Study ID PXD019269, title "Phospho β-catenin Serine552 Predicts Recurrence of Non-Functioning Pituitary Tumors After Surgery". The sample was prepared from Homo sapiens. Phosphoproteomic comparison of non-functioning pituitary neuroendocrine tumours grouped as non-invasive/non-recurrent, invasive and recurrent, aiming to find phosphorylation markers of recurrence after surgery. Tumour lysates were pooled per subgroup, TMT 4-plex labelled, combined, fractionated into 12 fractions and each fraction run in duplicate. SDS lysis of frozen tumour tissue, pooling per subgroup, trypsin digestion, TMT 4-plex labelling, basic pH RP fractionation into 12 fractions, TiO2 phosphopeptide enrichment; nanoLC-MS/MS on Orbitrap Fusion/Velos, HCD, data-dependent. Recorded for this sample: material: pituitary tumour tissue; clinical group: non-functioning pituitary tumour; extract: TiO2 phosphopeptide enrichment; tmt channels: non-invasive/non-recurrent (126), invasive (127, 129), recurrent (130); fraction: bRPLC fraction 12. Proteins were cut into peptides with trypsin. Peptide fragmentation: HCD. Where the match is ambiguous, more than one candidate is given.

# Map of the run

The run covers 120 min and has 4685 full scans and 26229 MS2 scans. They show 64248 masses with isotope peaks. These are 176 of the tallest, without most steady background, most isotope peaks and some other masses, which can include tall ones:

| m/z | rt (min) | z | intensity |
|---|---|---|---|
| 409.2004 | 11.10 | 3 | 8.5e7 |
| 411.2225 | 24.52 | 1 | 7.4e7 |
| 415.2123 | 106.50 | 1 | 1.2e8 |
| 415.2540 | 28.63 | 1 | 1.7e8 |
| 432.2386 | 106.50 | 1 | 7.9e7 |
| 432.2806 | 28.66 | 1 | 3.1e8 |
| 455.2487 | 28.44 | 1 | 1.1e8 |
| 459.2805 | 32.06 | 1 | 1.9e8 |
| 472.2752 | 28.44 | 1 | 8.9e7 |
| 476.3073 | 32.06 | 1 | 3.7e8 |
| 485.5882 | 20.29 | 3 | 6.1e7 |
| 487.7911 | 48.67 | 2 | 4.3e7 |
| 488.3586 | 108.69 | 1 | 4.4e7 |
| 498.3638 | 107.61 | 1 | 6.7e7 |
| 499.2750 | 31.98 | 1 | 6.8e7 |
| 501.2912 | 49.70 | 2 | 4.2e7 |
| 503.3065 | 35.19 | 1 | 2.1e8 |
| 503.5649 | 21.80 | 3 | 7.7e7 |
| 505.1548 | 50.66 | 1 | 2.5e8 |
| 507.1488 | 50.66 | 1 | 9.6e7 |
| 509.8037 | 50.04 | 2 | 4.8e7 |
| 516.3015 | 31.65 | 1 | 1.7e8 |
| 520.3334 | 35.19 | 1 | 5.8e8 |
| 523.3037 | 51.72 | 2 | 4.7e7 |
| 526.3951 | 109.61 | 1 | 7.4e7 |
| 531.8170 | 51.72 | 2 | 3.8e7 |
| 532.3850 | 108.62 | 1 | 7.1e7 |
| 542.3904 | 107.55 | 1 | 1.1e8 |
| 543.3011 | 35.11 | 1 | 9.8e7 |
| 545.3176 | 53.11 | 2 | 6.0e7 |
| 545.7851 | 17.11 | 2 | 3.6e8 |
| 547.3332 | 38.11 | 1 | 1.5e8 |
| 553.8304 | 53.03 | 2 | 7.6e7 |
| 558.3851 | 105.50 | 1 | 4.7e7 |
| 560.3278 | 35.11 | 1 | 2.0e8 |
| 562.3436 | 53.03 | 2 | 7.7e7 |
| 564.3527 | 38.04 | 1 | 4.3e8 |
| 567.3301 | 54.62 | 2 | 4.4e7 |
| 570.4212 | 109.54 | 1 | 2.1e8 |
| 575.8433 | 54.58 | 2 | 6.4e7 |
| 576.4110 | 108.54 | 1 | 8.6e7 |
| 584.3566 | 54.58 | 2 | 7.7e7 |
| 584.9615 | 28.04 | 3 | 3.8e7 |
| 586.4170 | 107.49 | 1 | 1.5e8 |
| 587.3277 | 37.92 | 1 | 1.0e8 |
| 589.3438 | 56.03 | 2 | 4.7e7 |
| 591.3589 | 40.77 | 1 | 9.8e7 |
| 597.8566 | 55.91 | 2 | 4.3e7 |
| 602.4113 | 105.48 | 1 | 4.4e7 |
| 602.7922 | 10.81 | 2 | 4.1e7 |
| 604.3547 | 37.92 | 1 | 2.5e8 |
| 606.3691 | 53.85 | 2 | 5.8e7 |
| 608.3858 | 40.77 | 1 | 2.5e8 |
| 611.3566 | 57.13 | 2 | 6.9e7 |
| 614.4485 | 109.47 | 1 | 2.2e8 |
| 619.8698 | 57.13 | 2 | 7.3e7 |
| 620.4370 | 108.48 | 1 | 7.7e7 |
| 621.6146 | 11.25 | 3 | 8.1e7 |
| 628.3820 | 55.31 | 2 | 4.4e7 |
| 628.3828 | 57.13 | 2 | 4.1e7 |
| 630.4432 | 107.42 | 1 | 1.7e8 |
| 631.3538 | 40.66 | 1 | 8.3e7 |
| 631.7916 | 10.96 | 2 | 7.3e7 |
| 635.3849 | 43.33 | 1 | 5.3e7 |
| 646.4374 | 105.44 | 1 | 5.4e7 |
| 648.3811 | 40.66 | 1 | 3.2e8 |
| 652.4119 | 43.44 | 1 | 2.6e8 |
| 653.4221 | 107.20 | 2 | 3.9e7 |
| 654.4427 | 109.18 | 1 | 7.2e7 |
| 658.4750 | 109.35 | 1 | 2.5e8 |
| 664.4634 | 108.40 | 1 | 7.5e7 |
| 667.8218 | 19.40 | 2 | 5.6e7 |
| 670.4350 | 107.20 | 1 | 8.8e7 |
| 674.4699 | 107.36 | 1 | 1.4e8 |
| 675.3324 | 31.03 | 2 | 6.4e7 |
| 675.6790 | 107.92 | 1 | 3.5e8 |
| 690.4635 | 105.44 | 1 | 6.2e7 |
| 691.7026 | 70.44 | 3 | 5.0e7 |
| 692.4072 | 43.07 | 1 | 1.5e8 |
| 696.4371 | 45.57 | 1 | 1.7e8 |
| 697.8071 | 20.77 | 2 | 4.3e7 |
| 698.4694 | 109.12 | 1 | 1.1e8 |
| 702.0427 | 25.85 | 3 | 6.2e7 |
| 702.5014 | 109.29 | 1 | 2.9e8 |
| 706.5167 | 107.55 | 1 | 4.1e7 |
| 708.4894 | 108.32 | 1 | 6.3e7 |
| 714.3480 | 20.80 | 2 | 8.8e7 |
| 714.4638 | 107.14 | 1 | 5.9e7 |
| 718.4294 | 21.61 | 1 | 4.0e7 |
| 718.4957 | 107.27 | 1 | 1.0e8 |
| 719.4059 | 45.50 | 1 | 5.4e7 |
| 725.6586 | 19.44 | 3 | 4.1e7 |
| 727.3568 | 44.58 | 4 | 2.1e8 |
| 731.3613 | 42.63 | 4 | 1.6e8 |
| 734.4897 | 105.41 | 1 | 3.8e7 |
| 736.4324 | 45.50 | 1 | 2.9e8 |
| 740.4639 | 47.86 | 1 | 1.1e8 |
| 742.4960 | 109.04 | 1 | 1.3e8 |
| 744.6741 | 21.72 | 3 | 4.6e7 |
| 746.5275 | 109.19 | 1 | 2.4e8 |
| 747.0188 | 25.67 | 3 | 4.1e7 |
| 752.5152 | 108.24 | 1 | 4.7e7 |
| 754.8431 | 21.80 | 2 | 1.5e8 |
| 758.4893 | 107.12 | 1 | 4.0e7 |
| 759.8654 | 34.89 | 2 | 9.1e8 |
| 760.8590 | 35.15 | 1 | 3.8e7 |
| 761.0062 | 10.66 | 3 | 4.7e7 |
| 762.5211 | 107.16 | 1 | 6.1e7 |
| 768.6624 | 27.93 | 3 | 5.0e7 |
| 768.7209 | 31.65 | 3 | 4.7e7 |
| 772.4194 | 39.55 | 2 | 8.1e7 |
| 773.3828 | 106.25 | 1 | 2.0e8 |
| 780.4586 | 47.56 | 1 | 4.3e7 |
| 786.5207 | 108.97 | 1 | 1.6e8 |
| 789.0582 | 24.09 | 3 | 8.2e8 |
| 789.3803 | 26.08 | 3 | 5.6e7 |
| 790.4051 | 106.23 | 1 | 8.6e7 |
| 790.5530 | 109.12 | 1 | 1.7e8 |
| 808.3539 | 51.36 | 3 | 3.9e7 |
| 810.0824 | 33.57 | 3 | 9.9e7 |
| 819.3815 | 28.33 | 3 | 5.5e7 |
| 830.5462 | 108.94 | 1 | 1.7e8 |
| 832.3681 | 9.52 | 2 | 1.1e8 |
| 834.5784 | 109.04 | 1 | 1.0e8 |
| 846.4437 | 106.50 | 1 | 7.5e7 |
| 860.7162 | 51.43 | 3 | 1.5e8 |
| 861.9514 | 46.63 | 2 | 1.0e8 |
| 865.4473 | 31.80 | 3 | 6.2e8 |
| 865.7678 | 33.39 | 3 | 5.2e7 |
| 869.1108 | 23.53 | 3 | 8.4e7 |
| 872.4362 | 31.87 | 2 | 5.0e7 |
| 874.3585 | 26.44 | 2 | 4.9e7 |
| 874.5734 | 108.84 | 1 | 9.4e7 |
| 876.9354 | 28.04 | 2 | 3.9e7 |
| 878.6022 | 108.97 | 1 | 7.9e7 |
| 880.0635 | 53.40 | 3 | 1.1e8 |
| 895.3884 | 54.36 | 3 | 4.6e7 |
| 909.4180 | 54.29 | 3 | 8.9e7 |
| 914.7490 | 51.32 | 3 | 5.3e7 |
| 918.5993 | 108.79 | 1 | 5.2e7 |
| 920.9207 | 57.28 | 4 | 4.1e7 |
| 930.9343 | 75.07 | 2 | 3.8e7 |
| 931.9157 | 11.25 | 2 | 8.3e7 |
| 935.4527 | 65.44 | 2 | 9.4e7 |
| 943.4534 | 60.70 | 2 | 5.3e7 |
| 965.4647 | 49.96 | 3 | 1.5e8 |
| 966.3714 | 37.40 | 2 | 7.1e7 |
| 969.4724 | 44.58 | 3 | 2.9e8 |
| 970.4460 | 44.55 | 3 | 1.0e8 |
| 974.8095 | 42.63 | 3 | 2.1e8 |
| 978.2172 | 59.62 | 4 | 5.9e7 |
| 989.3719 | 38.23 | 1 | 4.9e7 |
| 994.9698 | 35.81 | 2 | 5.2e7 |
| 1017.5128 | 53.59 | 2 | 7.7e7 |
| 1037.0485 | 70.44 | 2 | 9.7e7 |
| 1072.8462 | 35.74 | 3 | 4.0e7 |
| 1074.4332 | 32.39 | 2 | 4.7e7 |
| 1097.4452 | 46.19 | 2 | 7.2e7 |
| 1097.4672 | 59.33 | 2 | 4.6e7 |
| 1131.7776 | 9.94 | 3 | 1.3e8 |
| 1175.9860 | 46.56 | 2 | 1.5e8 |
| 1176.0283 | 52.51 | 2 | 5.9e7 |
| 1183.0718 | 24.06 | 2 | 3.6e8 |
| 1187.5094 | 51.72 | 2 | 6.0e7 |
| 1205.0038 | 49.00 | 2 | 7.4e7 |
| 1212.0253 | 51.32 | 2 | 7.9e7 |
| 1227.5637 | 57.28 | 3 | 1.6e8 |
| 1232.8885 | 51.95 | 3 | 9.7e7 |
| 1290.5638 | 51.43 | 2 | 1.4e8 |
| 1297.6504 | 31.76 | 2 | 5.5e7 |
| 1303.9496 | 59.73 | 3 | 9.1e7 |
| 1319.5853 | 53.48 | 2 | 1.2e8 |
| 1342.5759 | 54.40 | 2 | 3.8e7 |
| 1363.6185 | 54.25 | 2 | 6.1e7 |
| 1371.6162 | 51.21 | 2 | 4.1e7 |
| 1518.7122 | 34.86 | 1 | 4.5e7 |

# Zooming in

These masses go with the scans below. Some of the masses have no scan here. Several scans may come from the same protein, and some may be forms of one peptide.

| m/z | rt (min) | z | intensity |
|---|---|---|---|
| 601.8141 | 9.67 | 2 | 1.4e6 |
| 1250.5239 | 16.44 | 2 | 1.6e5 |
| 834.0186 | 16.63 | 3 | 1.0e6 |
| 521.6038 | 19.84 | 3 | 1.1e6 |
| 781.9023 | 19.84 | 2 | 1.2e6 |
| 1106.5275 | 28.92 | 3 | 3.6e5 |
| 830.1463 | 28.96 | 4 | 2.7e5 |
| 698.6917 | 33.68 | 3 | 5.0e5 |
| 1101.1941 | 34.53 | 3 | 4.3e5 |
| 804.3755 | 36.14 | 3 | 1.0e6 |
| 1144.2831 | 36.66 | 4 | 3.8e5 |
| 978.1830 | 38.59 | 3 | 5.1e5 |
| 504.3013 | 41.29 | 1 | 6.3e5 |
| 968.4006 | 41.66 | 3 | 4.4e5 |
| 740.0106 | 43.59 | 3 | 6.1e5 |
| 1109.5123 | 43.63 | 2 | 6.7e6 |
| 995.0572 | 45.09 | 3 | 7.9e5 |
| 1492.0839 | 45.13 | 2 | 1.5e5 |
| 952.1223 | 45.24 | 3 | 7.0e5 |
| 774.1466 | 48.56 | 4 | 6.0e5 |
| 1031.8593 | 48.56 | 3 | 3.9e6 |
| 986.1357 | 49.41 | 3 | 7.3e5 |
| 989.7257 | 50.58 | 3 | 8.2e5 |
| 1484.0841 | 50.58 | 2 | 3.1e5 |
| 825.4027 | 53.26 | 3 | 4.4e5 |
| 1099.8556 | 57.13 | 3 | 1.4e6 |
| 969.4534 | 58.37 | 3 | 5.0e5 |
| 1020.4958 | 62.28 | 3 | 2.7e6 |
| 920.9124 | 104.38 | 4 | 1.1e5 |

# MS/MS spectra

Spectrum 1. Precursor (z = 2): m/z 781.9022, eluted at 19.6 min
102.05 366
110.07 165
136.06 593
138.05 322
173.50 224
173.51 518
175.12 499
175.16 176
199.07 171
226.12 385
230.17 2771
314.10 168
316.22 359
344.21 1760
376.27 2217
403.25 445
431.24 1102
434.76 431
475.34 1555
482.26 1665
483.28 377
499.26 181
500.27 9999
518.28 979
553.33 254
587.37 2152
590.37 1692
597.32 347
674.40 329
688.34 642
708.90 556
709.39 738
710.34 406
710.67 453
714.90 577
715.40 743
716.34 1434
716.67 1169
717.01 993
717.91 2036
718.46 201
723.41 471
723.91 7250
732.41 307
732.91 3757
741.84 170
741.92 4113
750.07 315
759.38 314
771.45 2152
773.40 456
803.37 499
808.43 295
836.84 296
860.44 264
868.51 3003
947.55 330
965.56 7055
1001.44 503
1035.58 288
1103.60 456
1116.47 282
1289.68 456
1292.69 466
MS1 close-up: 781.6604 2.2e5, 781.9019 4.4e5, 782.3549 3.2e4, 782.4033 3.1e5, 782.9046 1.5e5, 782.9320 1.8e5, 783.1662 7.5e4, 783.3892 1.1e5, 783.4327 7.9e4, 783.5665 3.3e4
Call: (tmt)-NSS(ph)PPPSPNK(tmt) (0.99)
Identified fragments: y_1 +K(tmt) at 376.27, y_3 +PN at 587.37, y_4 +S at 674.40, y_5 +P at 771.45, y_6 +P at 868.51, y_6^2 at 434.76, y_7 +P at 965.56, y_7^2 at 483.28, b_1 +(tmt)-N at 344.21, b_2 +S at 431.24, y_7-18 at 947.55, b_3-98 at 500.27, b_4-98 at 597.32, a_1 at 316.22, a_2 at 403.25, p-98^2 at 732.91, tag ion at 230.17

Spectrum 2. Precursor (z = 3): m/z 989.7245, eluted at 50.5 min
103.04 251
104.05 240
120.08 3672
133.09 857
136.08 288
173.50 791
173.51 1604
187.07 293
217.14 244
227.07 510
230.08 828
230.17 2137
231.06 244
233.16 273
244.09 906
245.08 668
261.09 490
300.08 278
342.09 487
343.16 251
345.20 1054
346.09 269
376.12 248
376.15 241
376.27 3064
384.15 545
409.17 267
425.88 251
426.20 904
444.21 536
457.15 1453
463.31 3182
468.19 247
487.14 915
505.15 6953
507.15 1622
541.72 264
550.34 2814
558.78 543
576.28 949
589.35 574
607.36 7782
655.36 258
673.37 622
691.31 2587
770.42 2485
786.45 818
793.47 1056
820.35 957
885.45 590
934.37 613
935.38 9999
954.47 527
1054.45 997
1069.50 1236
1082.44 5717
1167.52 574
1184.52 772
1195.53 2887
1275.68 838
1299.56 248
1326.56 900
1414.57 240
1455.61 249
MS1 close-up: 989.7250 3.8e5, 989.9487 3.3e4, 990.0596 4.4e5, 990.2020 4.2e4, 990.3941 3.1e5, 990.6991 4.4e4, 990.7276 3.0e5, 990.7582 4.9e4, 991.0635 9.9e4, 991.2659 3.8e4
Call: (tmt)-DSGSDEDFLMEDDDDS(ph)DYGSSK(tmt) (0.99)
Identified fragments: y_1 +K(tmt) at 376.27, y_2 +S at 463.31, y_3 +S at 550.34, y_4 +G at 607.36, y_5 +Y at 770.42, y_6 +D at 885.45, b_1 +(tmt)-D at 345.20, b_4 +SGS at 576.28, b_5 +D at 691.31, b_6 +E at 820.35, b_7 +D at 935.38, b_8 +F at 1082.44, b_9 +L at 1195.53, b_10 +M at 1326.56, b_11 +E at 1455.61, y_4-18 at 589.35, y_7-98 at 954.47, y_8-98 at 1069.50, y_9-98 at 1184.52, y_10-98 at 1299.56, y_11-98 at 1414.57, a_8 at 1054.45, int(DE-18) at 227.07, int(DD) at 231.06, int(DE) at 245.08, int(ME) at 261.09, int(DDD) at 346.09, int(MED) at 376.12, Imm-M at 104.05, Imm-F at 120.08, Imm-Y at 136.08, tag ion at 230.17

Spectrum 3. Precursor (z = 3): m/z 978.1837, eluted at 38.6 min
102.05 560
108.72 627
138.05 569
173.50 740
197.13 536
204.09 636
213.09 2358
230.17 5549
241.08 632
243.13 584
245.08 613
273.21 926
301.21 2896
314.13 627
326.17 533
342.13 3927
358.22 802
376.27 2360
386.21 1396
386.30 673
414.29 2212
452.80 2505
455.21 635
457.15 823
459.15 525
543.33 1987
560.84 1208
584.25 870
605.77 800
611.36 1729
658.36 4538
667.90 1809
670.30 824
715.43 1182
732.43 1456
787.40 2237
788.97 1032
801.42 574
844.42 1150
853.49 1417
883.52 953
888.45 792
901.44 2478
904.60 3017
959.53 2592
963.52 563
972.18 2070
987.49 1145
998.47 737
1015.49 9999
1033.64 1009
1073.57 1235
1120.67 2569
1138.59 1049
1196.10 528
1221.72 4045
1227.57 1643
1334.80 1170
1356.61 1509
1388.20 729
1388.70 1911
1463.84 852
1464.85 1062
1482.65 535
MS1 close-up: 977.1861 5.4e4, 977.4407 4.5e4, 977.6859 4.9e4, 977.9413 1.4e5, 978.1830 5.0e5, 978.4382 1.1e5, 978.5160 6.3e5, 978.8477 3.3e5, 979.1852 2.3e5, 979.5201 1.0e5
Call: (tmt)-AIEDEGGNPDEIEITSEGNK(tmt)K(tmt) (0.99)
Identified fragments: y_1 +K(tmt) at 376.27, y_4 +GNK(tmt) at 904.60, y_4^2 at 452.80, y_5 +E at 1033.64, y_6 +S at 1120.67, y_6^2 at 560.84, y_7 +T at 1221.72, y_7^2 at 611.36, y_8 +I at 1334.80, y_8^2 at 667.90, y_9 +E at 1463.84, y_9^2 at 732.43, y_10^2 +I at 788.97, y_11^2 +E at 853.49, y_13^2 +PD at 959.53, y_16^2 +GGN at 1073.57, b_1 +(tmt)-A at 301.21, b_2 +I at 414.29, b_3 +E at 543.33, b_4 +D at 658.36, b_5 +E at 787.40, b_6 +G at 844.42, b_7 +G at 901.44, b_8 +N at 1015.49, b_10 +PD at 1227.57, b_11 +E at 1356.61, b_8-17 at 998.47, a_1 at 273.21, a_2 at 386.30, a_8 at 987.49, p-18^3 at 972.18, int(PD) at 213.09, int(IE) at 243.13, int(ED) at 245.08, int(PDE) at 342.13, int(PDEI) at 455.21, int(PDEIE) at 584.25, Imm-E at 102.05, tag ion at 230.17, y_9 M+1 at 1464.85

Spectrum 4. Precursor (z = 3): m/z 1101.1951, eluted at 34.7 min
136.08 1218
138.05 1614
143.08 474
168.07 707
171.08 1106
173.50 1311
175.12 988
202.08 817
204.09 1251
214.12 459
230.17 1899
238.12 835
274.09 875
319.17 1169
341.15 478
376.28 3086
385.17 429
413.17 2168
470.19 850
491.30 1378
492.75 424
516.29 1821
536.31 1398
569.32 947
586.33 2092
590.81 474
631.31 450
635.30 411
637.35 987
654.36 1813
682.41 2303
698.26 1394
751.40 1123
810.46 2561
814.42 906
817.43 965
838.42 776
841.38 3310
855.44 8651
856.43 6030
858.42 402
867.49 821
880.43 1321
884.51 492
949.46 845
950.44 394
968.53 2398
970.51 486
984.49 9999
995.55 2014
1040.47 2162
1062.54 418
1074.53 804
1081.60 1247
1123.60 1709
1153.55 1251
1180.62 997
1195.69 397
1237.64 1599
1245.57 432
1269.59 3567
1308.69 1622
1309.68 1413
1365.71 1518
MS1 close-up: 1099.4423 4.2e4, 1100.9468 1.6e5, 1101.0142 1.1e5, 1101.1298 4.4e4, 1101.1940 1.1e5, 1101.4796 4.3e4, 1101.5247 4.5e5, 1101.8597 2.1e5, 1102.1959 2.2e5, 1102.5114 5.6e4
Call: (tmt)-GPQGLQGQQGGAGPTGP(ox)P(ox)GEP(ox)GDP(ox)GPMGPIGSR (0.60); alternatively (tmt)-GPQGLQGQQGGAGP(ox)TGPP(ox)GEP(ox)GDP(ox)GPMGPIGSR (0.10)
Localization is not certain.
Identified fragments for the first candidate: y_1 +R at 175.12, y_3 +GS at 319.17, y_6 +GPI at 586.33, y_8 +PM at 814.42, y_10 +P(ox)G at 984.49, y_10^2 at 492.75, y_13 +P(ox)GD at 1269.59, y_13^2 at 635.30, y_17^2 at 841.38, b_4 at 569.32, b_5 +L at 682.41, b_6 +Q at 810.46, b_7 +G at 867.49, b_8 +Q at 995.55, b_9 +Q at 1123.60, b_10 +G at 1180.62, b_11 +G at 1237.64, b_12 +A at 1308.69, b_13 +G at 1365.71, int(GP(ox)P(ox)G) at 341.15, int(TGP(ox)P(ox)) at 385.17, int(P(ox)P(ox)GE) at 413.17, int(P(ox)GEP(ox)G) at 470.19, tag ion at 230.17

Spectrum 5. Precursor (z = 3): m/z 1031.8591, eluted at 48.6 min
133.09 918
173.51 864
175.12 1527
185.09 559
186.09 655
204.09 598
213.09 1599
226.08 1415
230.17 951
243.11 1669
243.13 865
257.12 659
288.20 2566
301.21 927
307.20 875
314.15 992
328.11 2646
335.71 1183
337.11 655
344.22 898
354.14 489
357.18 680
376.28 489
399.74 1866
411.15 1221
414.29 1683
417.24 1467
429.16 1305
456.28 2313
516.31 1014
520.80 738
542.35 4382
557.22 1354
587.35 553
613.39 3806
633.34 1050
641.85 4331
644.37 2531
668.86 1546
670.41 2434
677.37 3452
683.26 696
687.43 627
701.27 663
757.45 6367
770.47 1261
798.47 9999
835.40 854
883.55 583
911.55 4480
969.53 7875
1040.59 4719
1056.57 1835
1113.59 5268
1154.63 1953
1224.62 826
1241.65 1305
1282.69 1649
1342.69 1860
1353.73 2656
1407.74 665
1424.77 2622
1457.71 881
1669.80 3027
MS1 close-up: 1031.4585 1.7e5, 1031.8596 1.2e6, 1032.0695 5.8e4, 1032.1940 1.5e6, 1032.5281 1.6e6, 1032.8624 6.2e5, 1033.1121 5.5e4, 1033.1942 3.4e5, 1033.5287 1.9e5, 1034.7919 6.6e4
Call: (tmt)-ALQAGQLENQAAPDDTQGSPDLGAVELR (0.99)
Identified fragments: y_1 +R at 175.12, y_2 +L at 288.20, y_3 +E at 417.24, y_4 +V at 516.31, y_5 +A at 587.35, y_6 +G at 644.37, y_7 +L at 757.45, y_9 +PD at 969.53, y_10 +S at 1056.57, y_11 +G at 1113.59, y_12 +Q at 1241.65, y_13 +T at 1342.69, y_14 +D at 1457.71, y_16 +PD at 1669.80, y_16^2 at 835.40, b_1 +(tmt)-A at 301.21, b_2 +L at 414.29, b_3 +Q at 542.35, b_4 +A at 613.39, b_5 +G at 670.41, b_6 +Q at 798.47, b_7 +L at 911.55, b_8 +E at 1040.59, b_9 +N at 1154.63, b_10 +Q at 1282.69, b_11 +A at 1353.73, b_12 +A at 1424.77, y_12-17 at 1224.62, b_12-17 at 1407.74, a_6 at 770.47, a_7 at 883.55, int(SP) at 185.09, int(GQ) at 186.09, int(PD) at 213.09, int(NQ) at 243.11, int(LE) at 243.13, int(QAG) at 257.12, int(NQA) at 314.15, int(PDD) at 328.11, int(LEN) at 357.18, int(PDDT) at 429.16, int(PDDTQ) at 557.22, tag ion at 230.17

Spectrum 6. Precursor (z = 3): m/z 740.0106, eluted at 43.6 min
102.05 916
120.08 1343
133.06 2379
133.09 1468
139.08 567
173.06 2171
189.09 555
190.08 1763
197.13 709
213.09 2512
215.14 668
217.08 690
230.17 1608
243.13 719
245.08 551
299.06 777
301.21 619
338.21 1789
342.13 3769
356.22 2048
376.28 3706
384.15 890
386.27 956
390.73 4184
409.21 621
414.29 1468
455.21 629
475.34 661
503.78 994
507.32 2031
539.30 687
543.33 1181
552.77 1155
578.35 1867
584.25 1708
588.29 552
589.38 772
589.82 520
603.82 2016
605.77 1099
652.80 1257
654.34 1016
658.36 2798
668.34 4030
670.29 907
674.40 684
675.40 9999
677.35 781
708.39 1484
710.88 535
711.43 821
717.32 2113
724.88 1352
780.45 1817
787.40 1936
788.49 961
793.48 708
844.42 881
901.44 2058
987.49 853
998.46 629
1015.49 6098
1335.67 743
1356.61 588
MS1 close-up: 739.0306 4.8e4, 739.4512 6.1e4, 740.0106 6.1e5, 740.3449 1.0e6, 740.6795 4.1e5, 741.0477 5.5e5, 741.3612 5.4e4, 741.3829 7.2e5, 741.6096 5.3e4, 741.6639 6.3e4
Compared with scan 3, this peptide measures about 714.52 Da lighter. Shared peaks include scan 3's b_2, b_3, b_4, b_5, b_6, b_7, b_8 and b_11. Shifted by that mass: scan 3's y_4 to 190.08 (y_2 here).
Call: (tmt)-AIEDEGGNPDEIEITSEGN (0.99)
Identified fragments: y_1 +N at 133.06, y_2 +G at 190.08, b_1 +(tmt)-A at 301.21, b_2 +I at 414.29, b_3 +E at 543.33, b_4 +D at 658.36, b_5 +E at 787.40, b_6 +G at 844.42, b_7 +G at 901.44, b_8 +N at 1015.49, b_11 +PDE at 1356.61, y_2-17 at 173.06, b_8-17 at 998.46, a_8 at 987.49, int(PDE) at 342.13, int(GNPD) at 384.15, int(PDEI) at 455.21, int(PDEIE) at 584.25, Imm-E at 102.05, tag ion at 230.17

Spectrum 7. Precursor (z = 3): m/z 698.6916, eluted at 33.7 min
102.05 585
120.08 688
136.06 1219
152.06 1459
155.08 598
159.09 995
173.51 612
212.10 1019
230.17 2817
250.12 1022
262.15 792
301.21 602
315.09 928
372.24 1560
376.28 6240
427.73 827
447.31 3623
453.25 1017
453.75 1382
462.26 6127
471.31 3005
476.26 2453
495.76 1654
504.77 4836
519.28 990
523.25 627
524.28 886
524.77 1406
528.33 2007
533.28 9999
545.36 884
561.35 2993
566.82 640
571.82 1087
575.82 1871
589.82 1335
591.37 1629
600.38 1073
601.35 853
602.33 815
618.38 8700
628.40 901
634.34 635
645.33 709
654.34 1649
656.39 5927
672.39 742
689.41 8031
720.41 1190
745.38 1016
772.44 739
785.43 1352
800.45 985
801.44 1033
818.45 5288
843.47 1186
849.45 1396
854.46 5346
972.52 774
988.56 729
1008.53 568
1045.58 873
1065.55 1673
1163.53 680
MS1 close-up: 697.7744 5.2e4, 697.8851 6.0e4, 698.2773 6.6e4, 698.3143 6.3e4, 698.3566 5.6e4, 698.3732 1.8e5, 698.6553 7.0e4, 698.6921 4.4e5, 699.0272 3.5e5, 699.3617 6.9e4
Call: (tmt)-AAVGQES(ph)PGGLEAGNAK(tmt) (0.99)
Identified fragments: y_1 +K(tmt) at 376.28, y_2 +A at 447.31, y_3 +N at 561.35, y_4 +G at 618.38, y_5 +A at 689.41, y_6 +E at 818.45, y_8 +GL at 988.56, y_9 +G at 1045.58, y_10^2 +P at 571.82, b_1 +(tmt)-A at 301.21, b_2 +A at 372.24, b_3 +V at 471.31, b_4 +G at 528.33, b_5 +Q at 656.39, b_6 +E at 785.43, b_10 at 1163.53, y_4-17 at 601.35, y_5-17 at 672.39, y_6-18 at 800.45, b_7-98 at 854.46, b_9-98 at 1008.53, b_10-98 at 1065.55, a_5 at 628.40, int(PG) at 155.08, int(PGG) at 212.10, Imm-E at 102.05, tag ion at 230.17

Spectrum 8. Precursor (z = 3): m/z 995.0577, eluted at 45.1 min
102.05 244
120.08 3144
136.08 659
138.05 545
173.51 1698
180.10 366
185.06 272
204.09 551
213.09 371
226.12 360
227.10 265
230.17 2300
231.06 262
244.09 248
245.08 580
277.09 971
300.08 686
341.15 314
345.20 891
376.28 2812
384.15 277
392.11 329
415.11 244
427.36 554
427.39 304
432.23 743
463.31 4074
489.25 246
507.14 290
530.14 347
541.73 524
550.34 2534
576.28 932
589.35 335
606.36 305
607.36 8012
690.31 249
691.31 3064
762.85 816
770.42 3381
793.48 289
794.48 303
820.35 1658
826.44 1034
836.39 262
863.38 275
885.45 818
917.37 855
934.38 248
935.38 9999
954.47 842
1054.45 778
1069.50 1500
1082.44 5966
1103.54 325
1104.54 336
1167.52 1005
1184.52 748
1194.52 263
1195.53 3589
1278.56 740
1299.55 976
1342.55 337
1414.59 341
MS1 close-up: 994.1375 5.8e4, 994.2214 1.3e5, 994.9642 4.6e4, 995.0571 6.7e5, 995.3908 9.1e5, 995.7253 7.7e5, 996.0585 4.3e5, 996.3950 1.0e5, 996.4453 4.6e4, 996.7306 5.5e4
Compared with scan 2, this peptide measures about 16.00 Da heavier. The peaks in common include that scan's b_8, b_9, y_1, y_2, y_3, y_4, y_5 and y_6. Shifted by that mass: that scan's b_10 to 1342.55.
Call: (tmt)-DSGSDEDFLM(ox)EDDDDS(ph)DYGSSK(tmt) (0.99)
Identified fragments: y_1 +K(tmt) at 376.28, y_2 +S at 463.31, y_3 +S at 550.34, y_4 +G at 607.36, y_5 +Y at 770.42, y_6 +D at 885.45, b_1 +(tmt)-D at 345.20, b_2 +S at 432.23, b_3 +G at 489.25, b_4 +S at 576.28, b_5 +D at 691.31, b_6 +E at 820.35, b_7 +D at 935.38, b_8 +F at 1082.44, b_9 +L at 1195.53, b_10 +M(ox) at 1342.55, y_4-18 at 589.35, y_7-98 at 954.47, y_8-98 at 1069.50, y_9-98 at 1184.52, y_10-98 at 1299.55, y_11-98 at 1414.59, b_7-18 at 917.37, b_10-64 at 1278.56, a_8 at 1054.45, int(DD) at 231.06, int(DE) at 245.08, int(M(ox)E) at 277.09, int(M(ox)ED) at 392.11, int(M(ox)EDD) at 507.14, Imm-E at 102.05, Imm-F at 120.08, Imm-Y at 136.08, tag ion at 230.17

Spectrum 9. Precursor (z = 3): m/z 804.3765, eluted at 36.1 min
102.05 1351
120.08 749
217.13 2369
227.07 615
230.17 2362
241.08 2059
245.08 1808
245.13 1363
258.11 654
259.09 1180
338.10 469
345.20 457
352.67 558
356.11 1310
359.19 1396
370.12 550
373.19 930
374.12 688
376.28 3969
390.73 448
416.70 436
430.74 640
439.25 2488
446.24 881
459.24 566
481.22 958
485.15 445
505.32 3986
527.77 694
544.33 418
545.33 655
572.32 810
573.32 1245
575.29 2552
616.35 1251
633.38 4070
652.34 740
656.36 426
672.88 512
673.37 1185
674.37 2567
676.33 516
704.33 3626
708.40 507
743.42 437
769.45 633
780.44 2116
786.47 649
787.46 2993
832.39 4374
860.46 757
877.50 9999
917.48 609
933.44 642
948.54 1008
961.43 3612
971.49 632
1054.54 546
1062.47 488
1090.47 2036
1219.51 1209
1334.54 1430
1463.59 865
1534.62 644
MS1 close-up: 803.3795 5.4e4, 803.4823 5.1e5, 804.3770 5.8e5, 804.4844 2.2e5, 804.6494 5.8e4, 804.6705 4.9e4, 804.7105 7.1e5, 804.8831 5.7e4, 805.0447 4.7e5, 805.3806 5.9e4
Call: (tmt)-SEEEQEEEDEAPFQEK(tmt) (0.99)
Identified fragments: y_1 +K(tmt) at 376.28, y_2 +E at 505.32, y_3 +Q at 633.38, y_4 +F at 780.44, y_4^2 at 390.73, y_5 +P at 877.50, y_5^2 at 439.25, y_6 +A at 948.54, b_2 +(tmt)-SE at 446.24, b_3 +E at 575.29, b_4 +E at 704.33, b_5 +Q at 832.39, b_6 +E at 961.43, b_7 +E at 1090.47, b_8 +E at 1219.51, b_9 +D at 1334.54, b_10 +E at 1463.59, b_11 +A at 1534.62, y_3-17 at 616.35, y_5-17^2 at 430.74, a_4 at 676.33, a_6 at 933.44, a_7 at 1062.47, int(PF-28) at 217.13, int(ED-18) at 227.07, int(EE-18) at 241.08, int(ED) at 245.08, int(PF) at 245.13, int(EQ) at 258.11, int(EE) at 259.09, int(EED-18) at 356.11, int(PFQ) at 373.19, int(EED) at 374.12, Imm-E at 102.05, Imm-F at 120.08, tag ion at 230.17

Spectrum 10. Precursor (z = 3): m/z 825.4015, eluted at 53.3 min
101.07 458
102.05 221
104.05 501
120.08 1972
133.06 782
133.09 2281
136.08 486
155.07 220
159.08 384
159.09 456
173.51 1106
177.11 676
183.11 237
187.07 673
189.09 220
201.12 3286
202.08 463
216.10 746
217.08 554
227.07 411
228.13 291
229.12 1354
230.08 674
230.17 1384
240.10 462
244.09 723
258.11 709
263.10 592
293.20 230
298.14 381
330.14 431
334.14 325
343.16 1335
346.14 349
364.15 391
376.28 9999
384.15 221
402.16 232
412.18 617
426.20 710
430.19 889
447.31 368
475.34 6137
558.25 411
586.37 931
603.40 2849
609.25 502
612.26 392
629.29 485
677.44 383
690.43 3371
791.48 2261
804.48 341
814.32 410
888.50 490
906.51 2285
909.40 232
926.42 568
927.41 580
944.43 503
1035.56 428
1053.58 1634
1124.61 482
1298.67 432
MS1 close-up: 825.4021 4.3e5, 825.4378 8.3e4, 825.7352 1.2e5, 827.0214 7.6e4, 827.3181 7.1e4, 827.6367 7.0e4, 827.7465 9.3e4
Call: DLNSQADSLMTSSAFDTSQVK(tmt) (0.99)
Identified fragments: y_1 +K(tmt) at 376.28, y_2 +V at 475.34, y_3 +Q at 603.40, y_4 +S at 690.43, y_5 +T at 791.48, y_6 +D at 906.51, y_7 +F at 1053.58, y_8 +A at 1124.61, y_10 +SS at 1298.67, b_2 +DL at 229.12, b_3 +N at 343.16, b_4 +S at 430.19, b_5 +Q at 558.25, b_6 +A at 629.29, b_9 +DSL at 944.43, y_3-17 at 586.37, y_6-18 at 888.50, y_7-18 at 1035.56, b_4-18 at 412.18, b_6-17 at 612.26, b_8-17 at 814.32, b_9-18 at 926.42, b_9-17 at 927.41, a_2 at 201.12, int(SA) at 159.08, int(AD) at 187.07, int(TS) at 189.09, int(NS) at 202.08, int(SQ) at 216.10, int(DT) at 217.08, int(LN) at 228.13, int(FD) at 263.10, int(NSQ) at 330.14, int(AFD) at 334.14, int(FDT-18) at 346.14, int(FDT) at 364.15, int(SQAD) at 402.16, Imm-Q at 101.07, Imm-M at 104.05, Imm-F at 120.08, tag ion at 230.17

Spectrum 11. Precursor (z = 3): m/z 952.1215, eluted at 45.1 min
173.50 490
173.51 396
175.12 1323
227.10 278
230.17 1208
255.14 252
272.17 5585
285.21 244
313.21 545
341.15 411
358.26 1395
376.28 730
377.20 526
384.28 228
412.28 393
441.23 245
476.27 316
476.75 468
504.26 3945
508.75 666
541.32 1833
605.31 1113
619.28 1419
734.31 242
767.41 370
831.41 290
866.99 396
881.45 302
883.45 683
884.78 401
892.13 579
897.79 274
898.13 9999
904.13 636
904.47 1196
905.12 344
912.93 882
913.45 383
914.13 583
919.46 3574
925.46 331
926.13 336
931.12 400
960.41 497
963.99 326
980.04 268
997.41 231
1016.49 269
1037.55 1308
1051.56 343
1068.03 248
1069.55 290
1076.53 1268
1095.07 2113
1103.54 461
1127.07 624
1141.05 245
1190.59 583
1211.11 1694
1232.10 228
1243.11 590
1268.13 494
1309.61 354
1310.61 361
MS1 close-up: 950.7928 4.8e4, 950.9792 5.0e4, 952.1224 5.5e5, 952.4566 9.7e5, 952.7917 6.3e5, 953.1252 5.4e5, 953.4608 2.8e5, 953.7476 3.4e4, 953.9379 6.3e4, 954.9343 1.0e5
Call: (tmt)-M(ox)VEPENAVTITPLRPEDDYS(ph)PR (0.99)
Identified fragments: y_1 +R at 175.12, y_2 +P at 272.17, b_1 +(tmt)-M(ox) at 377.20, b_2 +V at 476.27, b_3 +E at 605.31, b_5 +PE at 831.41, b_7 +NA at 1016.49, b_17^2 at 1069.55, b_18^2 +D at 1127.07, y_2-17 at 255.14, y_4-98 at 504.26, y_5-98 at 619.28, y_6-98 at 734.31, y_8-98 at 960.41, y_19-98^2 at 1076.53, y_20-98^2 at 1141.05, y_21-98^2 at 1190.59, b_2-64 at 412.28, b_3-64 at 541.32, b_5-64 at 767.41, b_6-64 at 881.45, b_8-64 at 1051.56, b_20-98^2 at 1243.11, p-98^3 at 919.46, int(PEN) at 341.15, tag ion at 230.17

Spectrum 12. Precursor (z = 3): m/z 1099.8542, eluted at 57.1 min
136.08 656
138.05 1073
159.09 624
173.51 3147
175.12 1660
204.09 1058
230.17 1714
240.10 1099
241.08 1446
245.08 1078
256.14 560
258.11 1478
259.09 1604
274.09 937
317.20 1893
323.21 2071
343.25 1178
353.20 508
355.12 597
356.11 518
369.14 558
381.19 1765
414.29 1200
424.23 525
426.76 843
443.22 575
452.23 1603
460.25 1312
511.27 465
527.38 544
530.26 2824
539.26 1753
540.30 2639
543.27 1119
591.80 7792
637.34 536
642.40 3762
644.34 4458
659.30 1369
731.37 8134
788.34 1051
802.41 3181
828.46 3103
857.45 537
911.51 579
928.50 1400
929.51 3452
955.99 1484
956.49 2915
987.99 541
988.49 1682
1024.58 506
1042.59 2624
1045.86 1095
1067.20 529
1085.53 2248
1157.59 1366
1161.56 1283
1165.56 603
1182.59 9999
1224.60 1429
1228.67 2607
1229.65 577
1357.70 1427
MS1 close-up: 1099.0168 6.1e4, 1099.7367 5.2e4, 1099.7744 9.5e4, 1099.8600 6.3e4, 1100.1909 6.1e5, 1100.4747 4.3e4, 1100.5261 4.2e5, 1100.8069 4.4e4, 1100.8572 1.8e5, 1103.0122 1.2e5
Call: (tmt)-LALDGETLGEEEQEDEQPPWASPSPTSR (0.99)
Identified fragments: y_1 +R at 175.12, y_4 +PTS at 460.25, y_6 +PS at 644.34, y_7 +S at 731.37, y_8 +A at 802.41, y_9 +W at 988.49, y_10 +P at 1085.53, y_10^2 at 543.27, y_11 +P at 1182.59, y_11^2 at 591.80, b_1 +(tmt)-L at 343.25, b_2 +A at 414.29, b_3 +L at 527.38, b_4 +D at 642.40, b_6 +GE at 828.46, b_7 +T at 929.51, b_8 +L at 1042.59, b_10 +GE at 1228.67, b_11 +E at 1357.70, y_4-17 at 443.22, y_5-17 at 530.26, y_11-17 at 1165.56, b_7-18 at 911.51, b_8-18 at 1024.58, int(EQ-18) at 240.10, int(EE-18) at 241.08, int(ED) at 245.08, int(EQ) at 258.11, int(EE) at 259.09, int(PPW) at 381.19, int(PPWA) at 452.23, int(PPWAS) at 539.26, Imm-W at 159.09, tag ion at 230.17

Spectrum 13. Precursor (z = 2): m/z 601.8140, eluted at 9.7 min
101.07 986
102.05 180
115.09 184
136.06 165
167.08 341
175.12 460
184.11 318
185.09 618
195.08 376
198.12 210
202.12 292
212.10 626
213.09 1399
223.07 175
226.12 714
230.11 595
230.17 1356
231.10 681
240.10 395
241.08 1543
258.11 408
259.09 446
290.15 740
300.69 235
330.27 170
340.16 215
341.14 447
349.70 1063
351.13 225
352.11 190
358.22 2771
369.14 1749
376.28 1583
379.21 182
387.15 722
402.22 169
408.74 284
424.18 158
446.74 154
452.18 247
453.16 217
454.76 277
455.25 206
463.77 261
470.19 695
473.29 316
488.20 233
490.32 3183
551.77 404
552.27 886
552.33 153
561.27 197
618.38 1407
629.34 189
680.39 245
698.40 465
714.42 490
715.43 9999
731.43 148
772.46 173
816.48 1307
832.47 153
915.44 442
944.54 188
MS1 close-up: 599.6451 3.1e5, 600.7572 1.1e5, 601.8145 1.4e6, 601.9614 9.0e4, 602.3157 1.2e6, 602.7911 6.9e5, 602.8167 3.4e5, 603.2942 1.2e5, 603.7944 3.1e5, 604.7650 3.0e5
Call: EEQTPQNK(tmt) (0.99)
Identified fragments: y_1 +K(tmt) at 376.28, y_2 +N at 490.32, y_3 +Q at 618.38, y_4 +P at 715.43, y_4^2 at 358.22, y_5 +T at 816.48, y_5^2 at 408.74, y_6 +Q at 944.54, b_2 +EE at 259.09, b_3 +Q at 387.15, b_4 +T at 488.20, y_2-17 at 473.29, y_4-17 at 698.40, y_4-17^2 at 349.70, y_6-18^2 at 463.77, b_2-18 at 241.08, b_3-18 at 369.14, b_4-18 at 470.19, a_1 at 102.05, a_2 at 231.10, int(PQ-28) at 198.12, int(QT-28) at 202.12, int(QT-18) at 212.10, int(PQ) at 226.12, int(QT) at 230.11, int(EQ-18) at 240.10, int(EQ) at 258.11, int(PQN) at 340.16, Imm-Q at 101.07, tag ion at 230.17

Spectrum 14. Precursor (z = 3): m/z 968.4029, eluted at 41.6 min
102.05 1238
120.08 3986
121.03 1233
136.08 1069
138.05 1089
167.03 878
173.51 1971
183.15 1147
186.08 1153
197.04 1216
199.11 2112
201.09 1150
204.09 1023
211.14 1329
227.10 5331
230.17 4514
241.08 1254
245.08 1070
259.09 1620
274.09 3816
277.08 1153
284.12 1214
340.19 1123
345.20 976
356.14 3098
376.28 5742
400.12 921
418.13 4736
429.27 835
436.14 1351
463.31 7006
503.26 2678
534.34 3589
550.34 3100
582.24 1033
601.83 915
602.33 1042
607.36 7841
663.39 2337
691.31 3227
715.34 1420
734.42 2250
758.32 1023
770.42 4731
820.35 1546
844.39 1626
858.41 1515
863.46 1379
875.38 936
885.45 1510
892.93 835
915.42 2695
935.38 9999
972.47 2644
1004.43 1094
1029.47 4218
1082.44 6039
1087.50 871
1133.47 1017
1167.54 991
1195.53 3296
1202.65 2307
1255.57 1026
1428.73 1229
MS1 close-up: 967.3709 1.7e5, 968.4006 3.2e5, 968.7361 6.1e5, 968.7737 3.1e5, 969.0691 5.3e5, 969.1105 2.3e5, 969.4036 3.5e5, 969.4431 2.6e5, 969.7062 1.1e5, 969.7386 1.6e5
Relative to scan 8, the neutral mass is about 79.96 Da lighter. The peaks in common include scan 8's b_8, b_9, y_1, y_2, y_3, y_4, y_5 and y_6.
Call: (tmt)-DSGSDEDFLM(ox)EDDDDSDYGSSK(tmt) (0.99)
Identified fragments: y_1 +K(tmt) at 376.28, y_2 +S at 463.31, y_3 +S at 550.34, y_4 +G at 607.36, y_5 +Y at 770.42, y_6 +D at 885.45, y_8 +DS at 1087.50, b_1 +(tmt)-D at 345.20, b_5 at 691.31, b_6 +E at 820.35, b_7 +D at 935.38, b_8 +F at 1082.44, b_9 +L at 1195.53, a_9 at 1167.54, int(DE) at 245.08, int(M(ox)E) at 277.08, Imm-E at 102.05, Imm-F at 120.08, Imm-Y at 136.08, tag ion at 230.17

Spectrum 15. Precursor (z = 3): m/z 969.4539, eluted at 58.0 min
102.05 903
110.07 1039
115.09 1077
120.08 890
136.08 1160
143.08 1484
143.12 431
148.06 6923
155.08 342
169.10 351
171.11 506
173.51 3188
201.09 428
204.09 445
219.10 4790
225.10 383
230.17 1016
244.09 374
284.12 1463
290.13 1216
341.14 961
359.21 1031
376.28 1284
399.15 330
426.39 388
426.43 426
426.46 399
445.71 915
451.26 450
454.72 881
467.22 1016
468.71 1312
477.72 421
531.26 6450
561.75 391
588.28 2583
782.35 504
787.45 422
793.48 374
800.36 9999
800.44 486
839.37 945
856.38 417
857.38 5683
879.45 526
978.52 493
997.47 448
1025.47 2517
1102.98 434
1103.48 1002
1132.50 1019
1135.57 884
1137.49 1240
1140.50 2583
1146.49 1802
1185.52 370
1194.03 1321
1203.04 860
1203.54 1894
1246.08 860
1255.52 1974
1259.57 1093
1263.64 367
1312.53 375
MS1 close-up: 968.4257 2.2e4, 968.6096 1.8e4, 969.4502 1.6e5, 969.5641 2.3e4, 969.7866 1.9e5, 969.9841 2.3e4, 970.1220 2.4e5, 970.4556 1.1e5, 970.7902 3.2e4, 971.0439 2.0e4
Call: (tmt)-EGDGPDGPADDGAGAQADLEHSLLVAAE (0.99)
Identified fragments: y_1 +E at 148.06, y_2 +A at 219.10, y_3 +A at 290.13, b_1 +(tmt)-E at 359.21, b_3 +GD at 531.26, b_4 +G at 588.28, b_6 +PD at 800.36, b_7 +G at 857.38, b_9 +PA at 1025.47, b_10 +D at 1140.50, b_11 +D at 1255.52, b_12 +G at 1312.53, b_21^2 at 1102.98, b_22^2 +S at 1146.49, b_23^2 +L at 1203.04, b_24^2 +L at 1259.57, y_2-18 at 201.09, b_6-18 at 782.35, b_7-18 at 839.37, b_22-18^2 at 1137.49, b_23-18^2 at 1194.03, a_9 at 997.47, int(AA-28) at 115.09, int(AA) at 143.08, int(VA-28) at 143.12, int(GP) at 155.08, int(PA) at 169.10, int(VA) at 171.11, int(HS) at 225.10, int(DGA) at 244.09, int(PAD) at 284.12, int(DGPA) at 341.14, int(PADD) at 399.15, int(HSLL) at 451.26, int(LEHS) at 467.22, Imm-E at 102.05, Imm-H at 110.07, tag ion at 230.17, b_21^2 M+1 at 1103.48, b_23^2 M+1 at 1203.54

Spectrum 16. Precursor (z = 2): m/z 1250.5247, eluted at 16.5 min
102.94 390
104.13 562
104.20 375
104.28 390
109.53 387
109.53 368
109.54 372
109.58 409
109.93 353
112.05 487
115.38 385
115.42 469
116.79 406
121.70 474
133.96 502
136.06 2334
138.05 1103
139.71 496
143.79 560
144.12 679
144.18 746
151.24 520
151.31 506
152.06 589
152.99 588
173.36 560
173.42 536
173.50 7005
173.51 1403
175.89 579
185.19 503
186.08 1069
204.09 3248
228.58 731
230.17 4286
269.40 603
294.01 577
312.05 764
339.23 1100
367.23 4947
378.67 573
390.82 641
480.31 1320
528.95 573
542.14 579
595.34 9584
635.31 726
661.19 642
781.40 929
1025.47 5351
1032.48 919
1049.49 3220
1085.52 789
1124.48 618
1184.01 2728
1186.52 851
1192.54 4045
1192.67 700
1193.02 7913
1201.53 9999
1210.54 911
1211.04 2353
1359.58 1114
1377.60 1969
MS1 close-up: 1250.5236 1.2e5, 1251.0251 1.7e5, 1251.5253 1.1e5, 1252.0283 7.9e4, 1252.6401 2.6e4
Call: (tmt)-HLDGEEDGS(ph)SDQSQASGTTGGR (0.50); alternatively (tmt)-HLDGEEDGSS(ph)DQSQASGTTGGR (0.40)
Localization is not certain.
Identified fragments for the first candidate: y_7 at 635.31, y_11 at 1049.49, b_1 +(tmt)-H at 367.23, b_2 +L at 480.31, b_3 +D at 595.34, b_5 +GE at 781.40, b_7 +ED at 1025.47, y_15-98 at 1377.60, a_1 at 339.23, p-98^2 at 1201.53, tag ion at 230.17

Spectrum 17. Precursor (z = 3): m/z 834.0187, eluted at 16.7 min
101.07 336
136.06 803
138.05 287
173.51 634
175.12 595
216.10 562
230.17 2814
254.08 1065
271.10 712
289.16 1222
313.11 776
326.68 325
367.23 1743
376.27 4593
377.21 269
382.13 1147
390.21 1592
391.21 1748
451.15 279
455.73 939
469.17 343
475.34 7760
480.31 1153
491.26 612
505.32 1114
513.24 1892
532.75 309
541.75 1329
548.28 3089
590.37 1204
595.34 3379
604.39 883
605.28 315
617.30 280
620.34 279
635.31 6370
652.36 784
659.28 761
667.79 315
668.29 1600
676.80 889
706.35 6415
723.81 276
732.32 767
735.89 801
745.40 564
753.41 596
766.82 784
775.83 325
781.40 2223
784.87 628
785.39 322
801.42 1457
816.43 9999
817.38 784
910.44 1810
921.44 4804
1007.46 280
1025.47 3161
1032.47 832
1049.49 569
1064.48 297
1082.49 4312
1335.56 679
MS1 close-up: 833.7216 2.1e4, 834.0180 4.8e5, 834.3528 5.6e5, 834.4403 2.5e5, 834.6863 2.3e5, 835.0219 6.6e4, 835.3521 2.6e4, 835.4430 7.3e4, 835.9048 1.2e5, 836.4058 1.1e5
Call: (tmt)-HLDGEEDGSS(ph)DQSQASGTTGGR (0.80); alternatively (tmt)-HLDGEEDGS(ph)SDQSQASGTTGGR (0.20)
Localization is not certain.
Identified fragments for the first candidate: y_1 +R at 175.12, y_3 +GG at 289.16, y_4 +T at 390.21, y_5 +T at 491.26, y_6 +G at 548.28, y_7 +S at 635.31, y_8 +A at 706.35, y_10 +SQ at 921.44, y_11 +Q at 1049.49, b_1 +(tmt)-H at 367.23, b_2 +L at 480.31, b_3 +D at 595.34, b_4 +G at 652.36, b_4^2 at 326.68, b_5 +E at 781.40, b_5^2 at 391.21, b_6 +E at 910.44, b_6^2 at 455.73, b_7 +D at 1025.47, b_7^2 at 513.24, b_8 +G at 1082.49, b_8^2 at 541.75, y_7-18 at 617.30, y_9-17 at 817.38, y_11-17 at 1032.47, b_7-18 at 1007.46, b_8-18 at 1064.48, b_8-18^2 at 532.75, a_5 at 753.41, int(QS) at 216.10, Imm-Q at 101.07, tag ion at 230.17

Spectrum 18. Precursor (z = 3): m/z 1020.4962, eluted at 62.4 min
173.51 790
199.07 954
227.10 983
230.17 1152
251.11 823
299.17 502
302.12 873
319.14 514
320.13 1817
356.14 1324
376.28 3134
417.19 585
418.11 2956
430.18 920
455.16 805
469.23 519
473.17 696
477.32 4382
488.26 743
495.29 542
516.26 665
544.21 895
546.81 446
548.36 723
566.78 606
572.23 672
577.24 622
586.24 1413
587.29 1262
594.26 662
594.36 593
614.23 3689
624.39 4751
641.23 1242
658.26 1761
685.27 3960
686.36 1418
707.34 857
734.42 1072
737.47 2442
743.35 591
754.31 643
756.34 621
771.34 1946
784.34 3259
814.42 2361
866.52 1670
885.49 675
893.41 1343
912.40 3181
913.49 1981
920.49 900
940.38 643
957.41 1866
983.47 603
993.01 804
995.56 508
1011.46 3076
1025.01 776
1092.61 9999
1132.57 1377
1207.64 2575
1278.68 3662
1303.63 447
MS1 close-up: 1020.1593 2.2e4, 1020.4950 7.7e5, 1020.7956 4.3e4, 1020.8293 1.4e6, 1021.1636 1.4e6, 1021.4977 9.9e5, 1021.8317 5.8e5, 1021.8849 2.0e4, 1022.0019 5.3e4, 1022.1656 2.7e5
Call: (ac)-AHS(ph)PVAVQVPGM(ox)QNNIADPEELFTK(tmt) (0.98)
Identified fragments: y_1 +K(tmt) at 376.28, y_2 +T at 477.32, y_3 +F at 624.39, y_4 +L at 737.47, y_5 +E at 866.52, y_6 +E at 995.56, y_7 +P at 1092.61, y_7^2 at 546.81, y_8 +D at 1207.64, y_9 +A at 1278.68, y_16^2 at 1025.01, b_2 +(ac)-AH at 251.11, b_3 +S(ph) at 418.11, b_5 +PV at 614.23, b_6 +A at 685.27, b_7 +V at 784.34, b_8 +Q at 912.40, b_9 +V at 1011.46, y_16-64^2 at 993.01, b_3-98 at 320.13, b_4-98 at 417.19, b_5-98 at 516.26, b_6-98 at 587.29, b_7-98 at 686.36, b_8-98 at 814.42, b_9-98 at 913.49, a_5 at 586.24, a_7 at 756.34, a_9 at 983.47, int(PE) at 227.10, int(AVQ) at 299.17, int(PGM(ox)) at 302.12, int(PEE) at 356.14, int(PGM(ox)Q) at 430.18, int(PEEL) at 469.23, int(PVAVQ) at 495.29, int(PGM(ox)QN) at 544.21, int(PVAVQV) at 594.36, int(PGM(ox)QNN) at 658.26, tag ion at 230.17

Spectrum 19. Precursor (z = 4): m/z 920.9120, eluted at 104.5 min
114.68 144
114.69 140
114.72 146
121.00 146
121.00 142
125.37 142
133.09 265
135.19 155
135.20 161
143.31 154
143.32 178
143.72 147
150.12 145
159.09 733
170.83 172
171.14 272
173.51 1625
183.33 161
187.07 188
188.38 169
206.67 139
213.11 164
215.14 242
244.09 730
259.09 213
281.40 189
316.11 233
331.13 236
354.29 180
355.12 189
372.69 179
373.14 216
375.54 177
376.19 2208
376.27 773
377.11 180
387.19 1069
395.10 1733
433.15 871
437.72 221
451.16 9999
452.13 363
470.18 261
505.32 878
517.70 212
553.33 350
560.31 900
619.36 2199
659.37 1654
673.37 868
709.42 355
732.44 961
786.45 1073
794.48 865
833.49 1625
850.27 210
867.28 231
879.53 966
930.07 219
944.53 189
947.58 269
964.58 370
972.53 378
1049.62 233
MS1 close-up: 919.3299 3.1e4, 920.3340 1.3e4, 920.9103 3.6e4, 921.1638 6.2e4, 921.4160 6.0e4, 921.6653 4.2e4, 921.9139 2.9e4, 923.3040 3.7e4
Call: unassigned

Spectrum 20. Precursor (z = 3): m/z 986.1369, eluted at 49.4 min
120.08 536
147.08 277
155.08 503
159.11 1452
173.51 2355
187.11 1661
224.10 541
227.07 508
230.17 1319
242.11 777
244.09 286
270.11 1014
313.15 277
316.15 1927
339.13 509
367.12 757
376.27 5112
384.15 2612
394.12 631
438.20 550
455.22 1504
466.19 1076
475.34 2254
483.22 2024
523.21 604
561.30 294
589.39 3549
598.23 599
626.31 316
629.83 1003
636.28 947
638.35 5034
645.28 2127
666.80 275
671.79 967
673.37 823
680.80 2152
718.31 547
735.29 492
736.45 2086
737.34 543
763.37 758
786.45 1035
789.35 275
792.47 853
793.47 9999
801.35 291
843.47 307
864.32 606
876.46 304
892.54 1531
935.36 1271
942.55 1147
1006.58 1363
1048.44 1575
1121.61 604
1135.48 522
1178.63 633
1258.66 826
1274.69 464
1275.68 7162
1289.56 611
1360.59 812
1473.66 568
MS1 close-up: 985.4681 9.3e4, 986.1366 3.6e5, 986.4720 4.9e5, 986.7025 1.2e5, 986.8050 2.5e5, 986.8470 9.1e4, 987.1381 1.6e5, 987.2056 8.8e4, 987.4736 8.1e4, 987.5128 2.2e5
Call: no peptide assigned

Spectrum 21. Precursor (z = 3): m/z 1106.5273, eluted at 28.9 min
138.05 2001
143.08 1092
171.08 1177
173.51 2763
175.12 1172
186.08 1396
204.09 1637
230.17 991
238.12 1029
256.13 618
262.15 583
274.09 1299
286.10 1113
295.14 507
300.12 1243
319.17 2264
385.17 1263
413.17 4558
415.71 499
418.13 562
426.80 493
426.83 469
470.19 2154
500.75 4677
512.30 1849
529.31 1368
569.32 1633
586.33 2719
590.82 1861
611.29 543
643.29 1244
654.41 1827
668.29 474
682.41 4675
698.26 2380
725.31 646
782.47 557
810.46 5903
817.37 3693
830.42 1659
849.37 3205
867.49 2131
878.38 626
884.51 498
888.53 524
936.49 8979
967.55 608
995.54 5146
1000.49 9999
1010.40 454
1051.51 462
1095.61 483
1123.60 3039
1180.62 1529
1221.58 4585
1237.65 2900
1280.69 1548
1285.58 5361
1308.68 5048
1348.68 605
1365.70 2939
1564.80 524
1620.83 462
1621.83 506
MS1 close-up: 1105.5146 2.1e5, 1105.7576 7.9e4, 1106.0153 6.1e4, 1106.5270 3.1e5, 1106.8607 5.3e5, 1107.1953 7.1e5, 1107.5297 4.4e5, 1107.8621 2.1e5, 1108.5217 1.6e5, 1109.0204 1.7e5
Call: (tmt)-GPQGLQGQQGGAGPT(ph)GPPGEPGDPGPMGPIGSR (0.99)
Identified fragments: y_1 +R at 175.12, y_2 +S at 262.15, y_3 +G at 319.17, y_5 +PI at 529.31, y_6 +G at 586.33, b_3 +(tmt)-GPQ at 512.30, b_4 +G at 569.32, b_5 +L at 682.41, b_6 +Q at 810.46, b_7 +G at 867.49, b_8 +Q at 995.54, b_9 +Q at 1123.60, b_10 +G at 1180.62, b_11 +G at 1237.65, b_12 +A at 1308.68, b_13 +G at 1365.70, b_13-17 at 1348.68, a_5 at 654.41, a_6 at 782.47, a_8 at 967.55, a_9 at 1095.61, a_12 at 1280.69, tag ion at 230.17

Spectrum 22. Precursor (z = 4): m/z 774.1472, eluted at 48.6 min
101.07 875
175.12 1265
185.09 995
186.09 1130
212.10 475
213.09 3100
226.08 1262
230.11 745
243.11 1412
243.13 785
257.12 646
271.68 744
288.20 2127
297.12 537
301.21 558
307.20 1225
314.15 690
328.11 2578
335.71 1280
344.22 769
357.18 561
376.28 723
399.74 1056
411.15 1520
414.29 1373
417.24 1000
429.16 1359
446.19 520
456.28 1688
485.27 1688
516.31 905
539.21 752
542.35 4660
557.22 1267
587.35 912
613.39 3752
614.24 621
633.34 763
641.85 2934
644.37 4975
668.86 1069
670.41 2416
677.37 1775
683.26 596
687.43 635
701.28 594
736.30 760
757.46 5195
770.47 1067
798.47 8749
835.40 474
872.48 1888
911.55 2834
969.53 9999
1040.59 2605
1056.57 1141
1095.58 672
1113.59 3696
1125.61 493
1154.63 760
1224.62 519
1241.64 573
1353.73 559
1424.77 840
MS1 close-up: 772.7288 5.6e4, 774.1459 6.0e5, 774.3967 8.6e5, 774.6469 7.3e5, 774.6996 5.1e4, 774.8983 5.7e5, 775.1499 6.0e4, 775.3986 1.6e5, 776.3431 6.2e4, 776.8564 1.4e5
The same neutral mass as scan 5, at another charge and at about the same time. Shared peaks include that scan's y_5, y_6, y_7, y_9, y_10, y_11, y_12 and y_16^2.
Call: (tmt)-ALQAGQLENQAAPDDTQGSPDLGAVELR (0.99)
Identified fragments: y_1 +R at 175.12, y_2 +L at 288.20, y_3 +E at 417.24, y_4 +V at 516.31, y_5 +A at 587.35, y_6 +G at 644.37, y_7 +L at 757.46, y_8 +D at 872.48, y_9 +P at 969.53, y_9^2 at 485.27, y_10 +S at 1056.57, y_11 +G at 1113.59, y_12 +Q at 1241.64, y_16^2 at 835.40, b_1 +(tmt)-A at 301.21, b_2 +L at 414.29, b_3 +Q at 542.35, b_4 +A at 613.39, b_5 +G at 670.41, b_6 +Q at 798.47, b_7 +L at 911.55, b_8 +E at 1040.59, b_9 +N at 1154.63, b_11 +QA at 1353.73, b_12 +A at 1424.77, y_11-18 at 1095.58, y_12-17 at 1224.62, a_6 at 770.47, int(SP) at 185.09, int(GQ) at 186.09, int(TQ-18) at 212.10, int(PD) at 213.09, int(TQ) at 230.11, int(NQ) at 243.11, int(LE) at 243.13, int(QAG) at 257.12, int(NQA) at 314.15, int(PDD) at 328.11, int(LEN) at 357.18, int(PDDT) at 429.16, int(PDDTQ) at 557.22, int(PDDTQG) at 614.24, Imm-Q at 101.07

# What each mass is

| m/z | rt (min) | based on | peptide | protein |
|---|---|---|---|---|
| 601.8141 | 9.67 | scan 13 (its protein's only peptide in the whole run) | EEQTPQNK(tmt) | LDHA (rests on one peptide) |
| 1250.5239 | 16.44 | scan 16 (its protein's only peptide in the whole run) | (tmt)-HLDGEEDGS(ph)SDQSQASGTTGGR (site uncertain) | MAGED2 (rests on one peptide) |
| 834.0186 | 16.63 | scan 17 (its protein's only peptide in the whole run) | (tmt)-HLDGEEDGSS(ph)DQSQASGTTGGR (site uncertain) | MAGED2 (rests on one peptide) |
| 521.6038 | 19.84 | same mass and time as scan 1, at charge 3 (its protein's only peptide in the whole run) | (tmt)-NSS(ph)PPPSPNK(tmt) | ATP2B1 (rests on one peptide) |
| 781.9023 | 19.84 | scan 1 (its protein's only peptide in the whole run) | (tmt)-NSS(ph)PPPSPNK(tmt) | ATP2B1 (rests on one peptide) |
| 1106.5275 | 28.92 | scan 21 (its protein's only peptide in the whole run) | (tmt)-GPQGLQGQQGGAGPT(ph)GPPGEPGDPGPMGPIGSR | COL5A2 (rests on one peptide) |
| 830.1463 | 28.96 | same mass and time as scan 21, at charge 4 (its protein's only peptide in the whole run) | (tmt)-GPQGLQGQQGGAGPT(ph)GPPGEPGDPGPMGPIGSR | COL5A2 (rests on one peptide) |
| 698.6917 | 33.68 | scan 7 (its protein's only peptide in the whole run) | (tmt)-AAVGQES(ph)PGGLEAGNAK(tmt) | PDS5A (rests on one peptide) |
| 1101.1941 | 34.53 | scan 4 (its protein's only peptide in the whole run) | (tmt)-GPQGLQGQQGGAGPTGP(ox)P(ox)GEP(ox)GDP(ox)GPMGPIGSR (uncertain) | COL5A2, if the peptide is right (rests on one peptide) |
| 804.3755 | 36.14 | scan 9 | (tmt)-SEEEQEEEDEAPFQEK(tmt) | NUCKS1 |
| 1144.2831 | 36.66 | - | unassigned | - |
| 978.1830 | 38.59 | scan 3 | (tmt)-AIEDEGGNPDEIEITSEGNK(tmt)K(tmt) | SAFB |
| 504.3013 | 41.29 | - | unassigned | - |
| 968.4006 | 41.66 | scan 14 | (tmt)-DSGSDEDFLM(ox)EDDDDSDYGSSK(tmt) | NUCKS1 |
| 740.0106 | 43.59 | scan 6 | (tmt)-AIEDEGGNPDEIEITSEGN | SAFB |
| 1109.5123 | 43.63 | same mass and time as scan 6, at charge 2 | (tmt)-AIEDEGGNPDEIEITSEGN | SAFB |
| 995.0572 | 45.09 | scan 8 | (tmt)-DSGSDEDFLM(ox)EDDDDS(ph)DYGSSK(tmt) | NUCKS1 |
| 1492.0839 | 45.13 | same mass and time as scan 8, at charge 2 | (tmt)-DSGSDEDFLM(ox)EDDDDS(ph)DYGSSK(tmt) | NUCKS1 |
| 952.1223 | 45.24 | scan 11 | (tmt)-M(ox)VEPENAVTITPLRPEDDYS(ph)PR | SCRIB |
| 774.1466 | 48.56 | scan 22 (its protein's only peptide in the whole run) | (tmt)-ALQAGQLENQAAPDDTQGSPDLGAVELR | PKN1 (rests on one peptide) |
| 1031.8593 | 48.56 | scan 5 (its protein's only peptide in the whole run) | (tmt)-ALQAGQLENQAAPDDTQGSPDLGAVELR | PKN1 (rests on one peptide) |
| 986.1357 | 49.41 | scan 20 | unassigned | - |
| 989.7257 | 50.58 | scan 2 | (tmt)-DSGSDEDFLMEDDDDS(ph)DYGSSK(tmt) | NUCKS1 |
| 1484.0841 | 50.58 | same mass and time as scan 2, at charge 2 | (tmt)-DSGSDEDFLMEDDDDS(ph)DYGSSK(tmt) | NUCKS1 |
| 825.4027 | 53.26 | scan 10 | DLNSQADSLMTSSAFDTSQVK(tmt) | SPTAN1 |
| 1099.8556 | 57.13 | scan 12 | (tmt)-LALDGETLGEEEQEDEQPPWASPSPTSR | SCRIB |
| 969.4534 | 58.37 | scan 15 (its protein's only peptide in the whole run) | (tmt)-EGDGPDGPADDGAGAQADLEHSLLVAAE | POMC (rests on one peptide) |
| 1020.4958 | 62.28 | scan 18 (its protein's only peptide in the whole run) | (ac)-AHS(ph)PVAVQVPGM(ox)QNNIADPEELFTK(tmt) | STK26 (rests on one peptide) |
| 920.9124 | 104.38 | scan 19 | unassigned | - |

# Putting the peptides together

- Scans 2, 8, 9 and 14: 2 peptides of Nuclear ubiquitous casein and cyclin-dependent kinase substrate 1 (NUCKS1, Q9H1E3). These scans cover residues 113-150 of its 243 residues.
- Scans 3 and 6: 2 peptides of Scaffold attachment factor B1 (SAFB, Q15424). These scans cover residues 64-84 of its 915 residues.
- Scans 11 and 12: 2 peptides of Protein scribble homolog (SCRIB, Q14160). These scans cover residues 816-837 and 1416-1443 of its 1655 residues.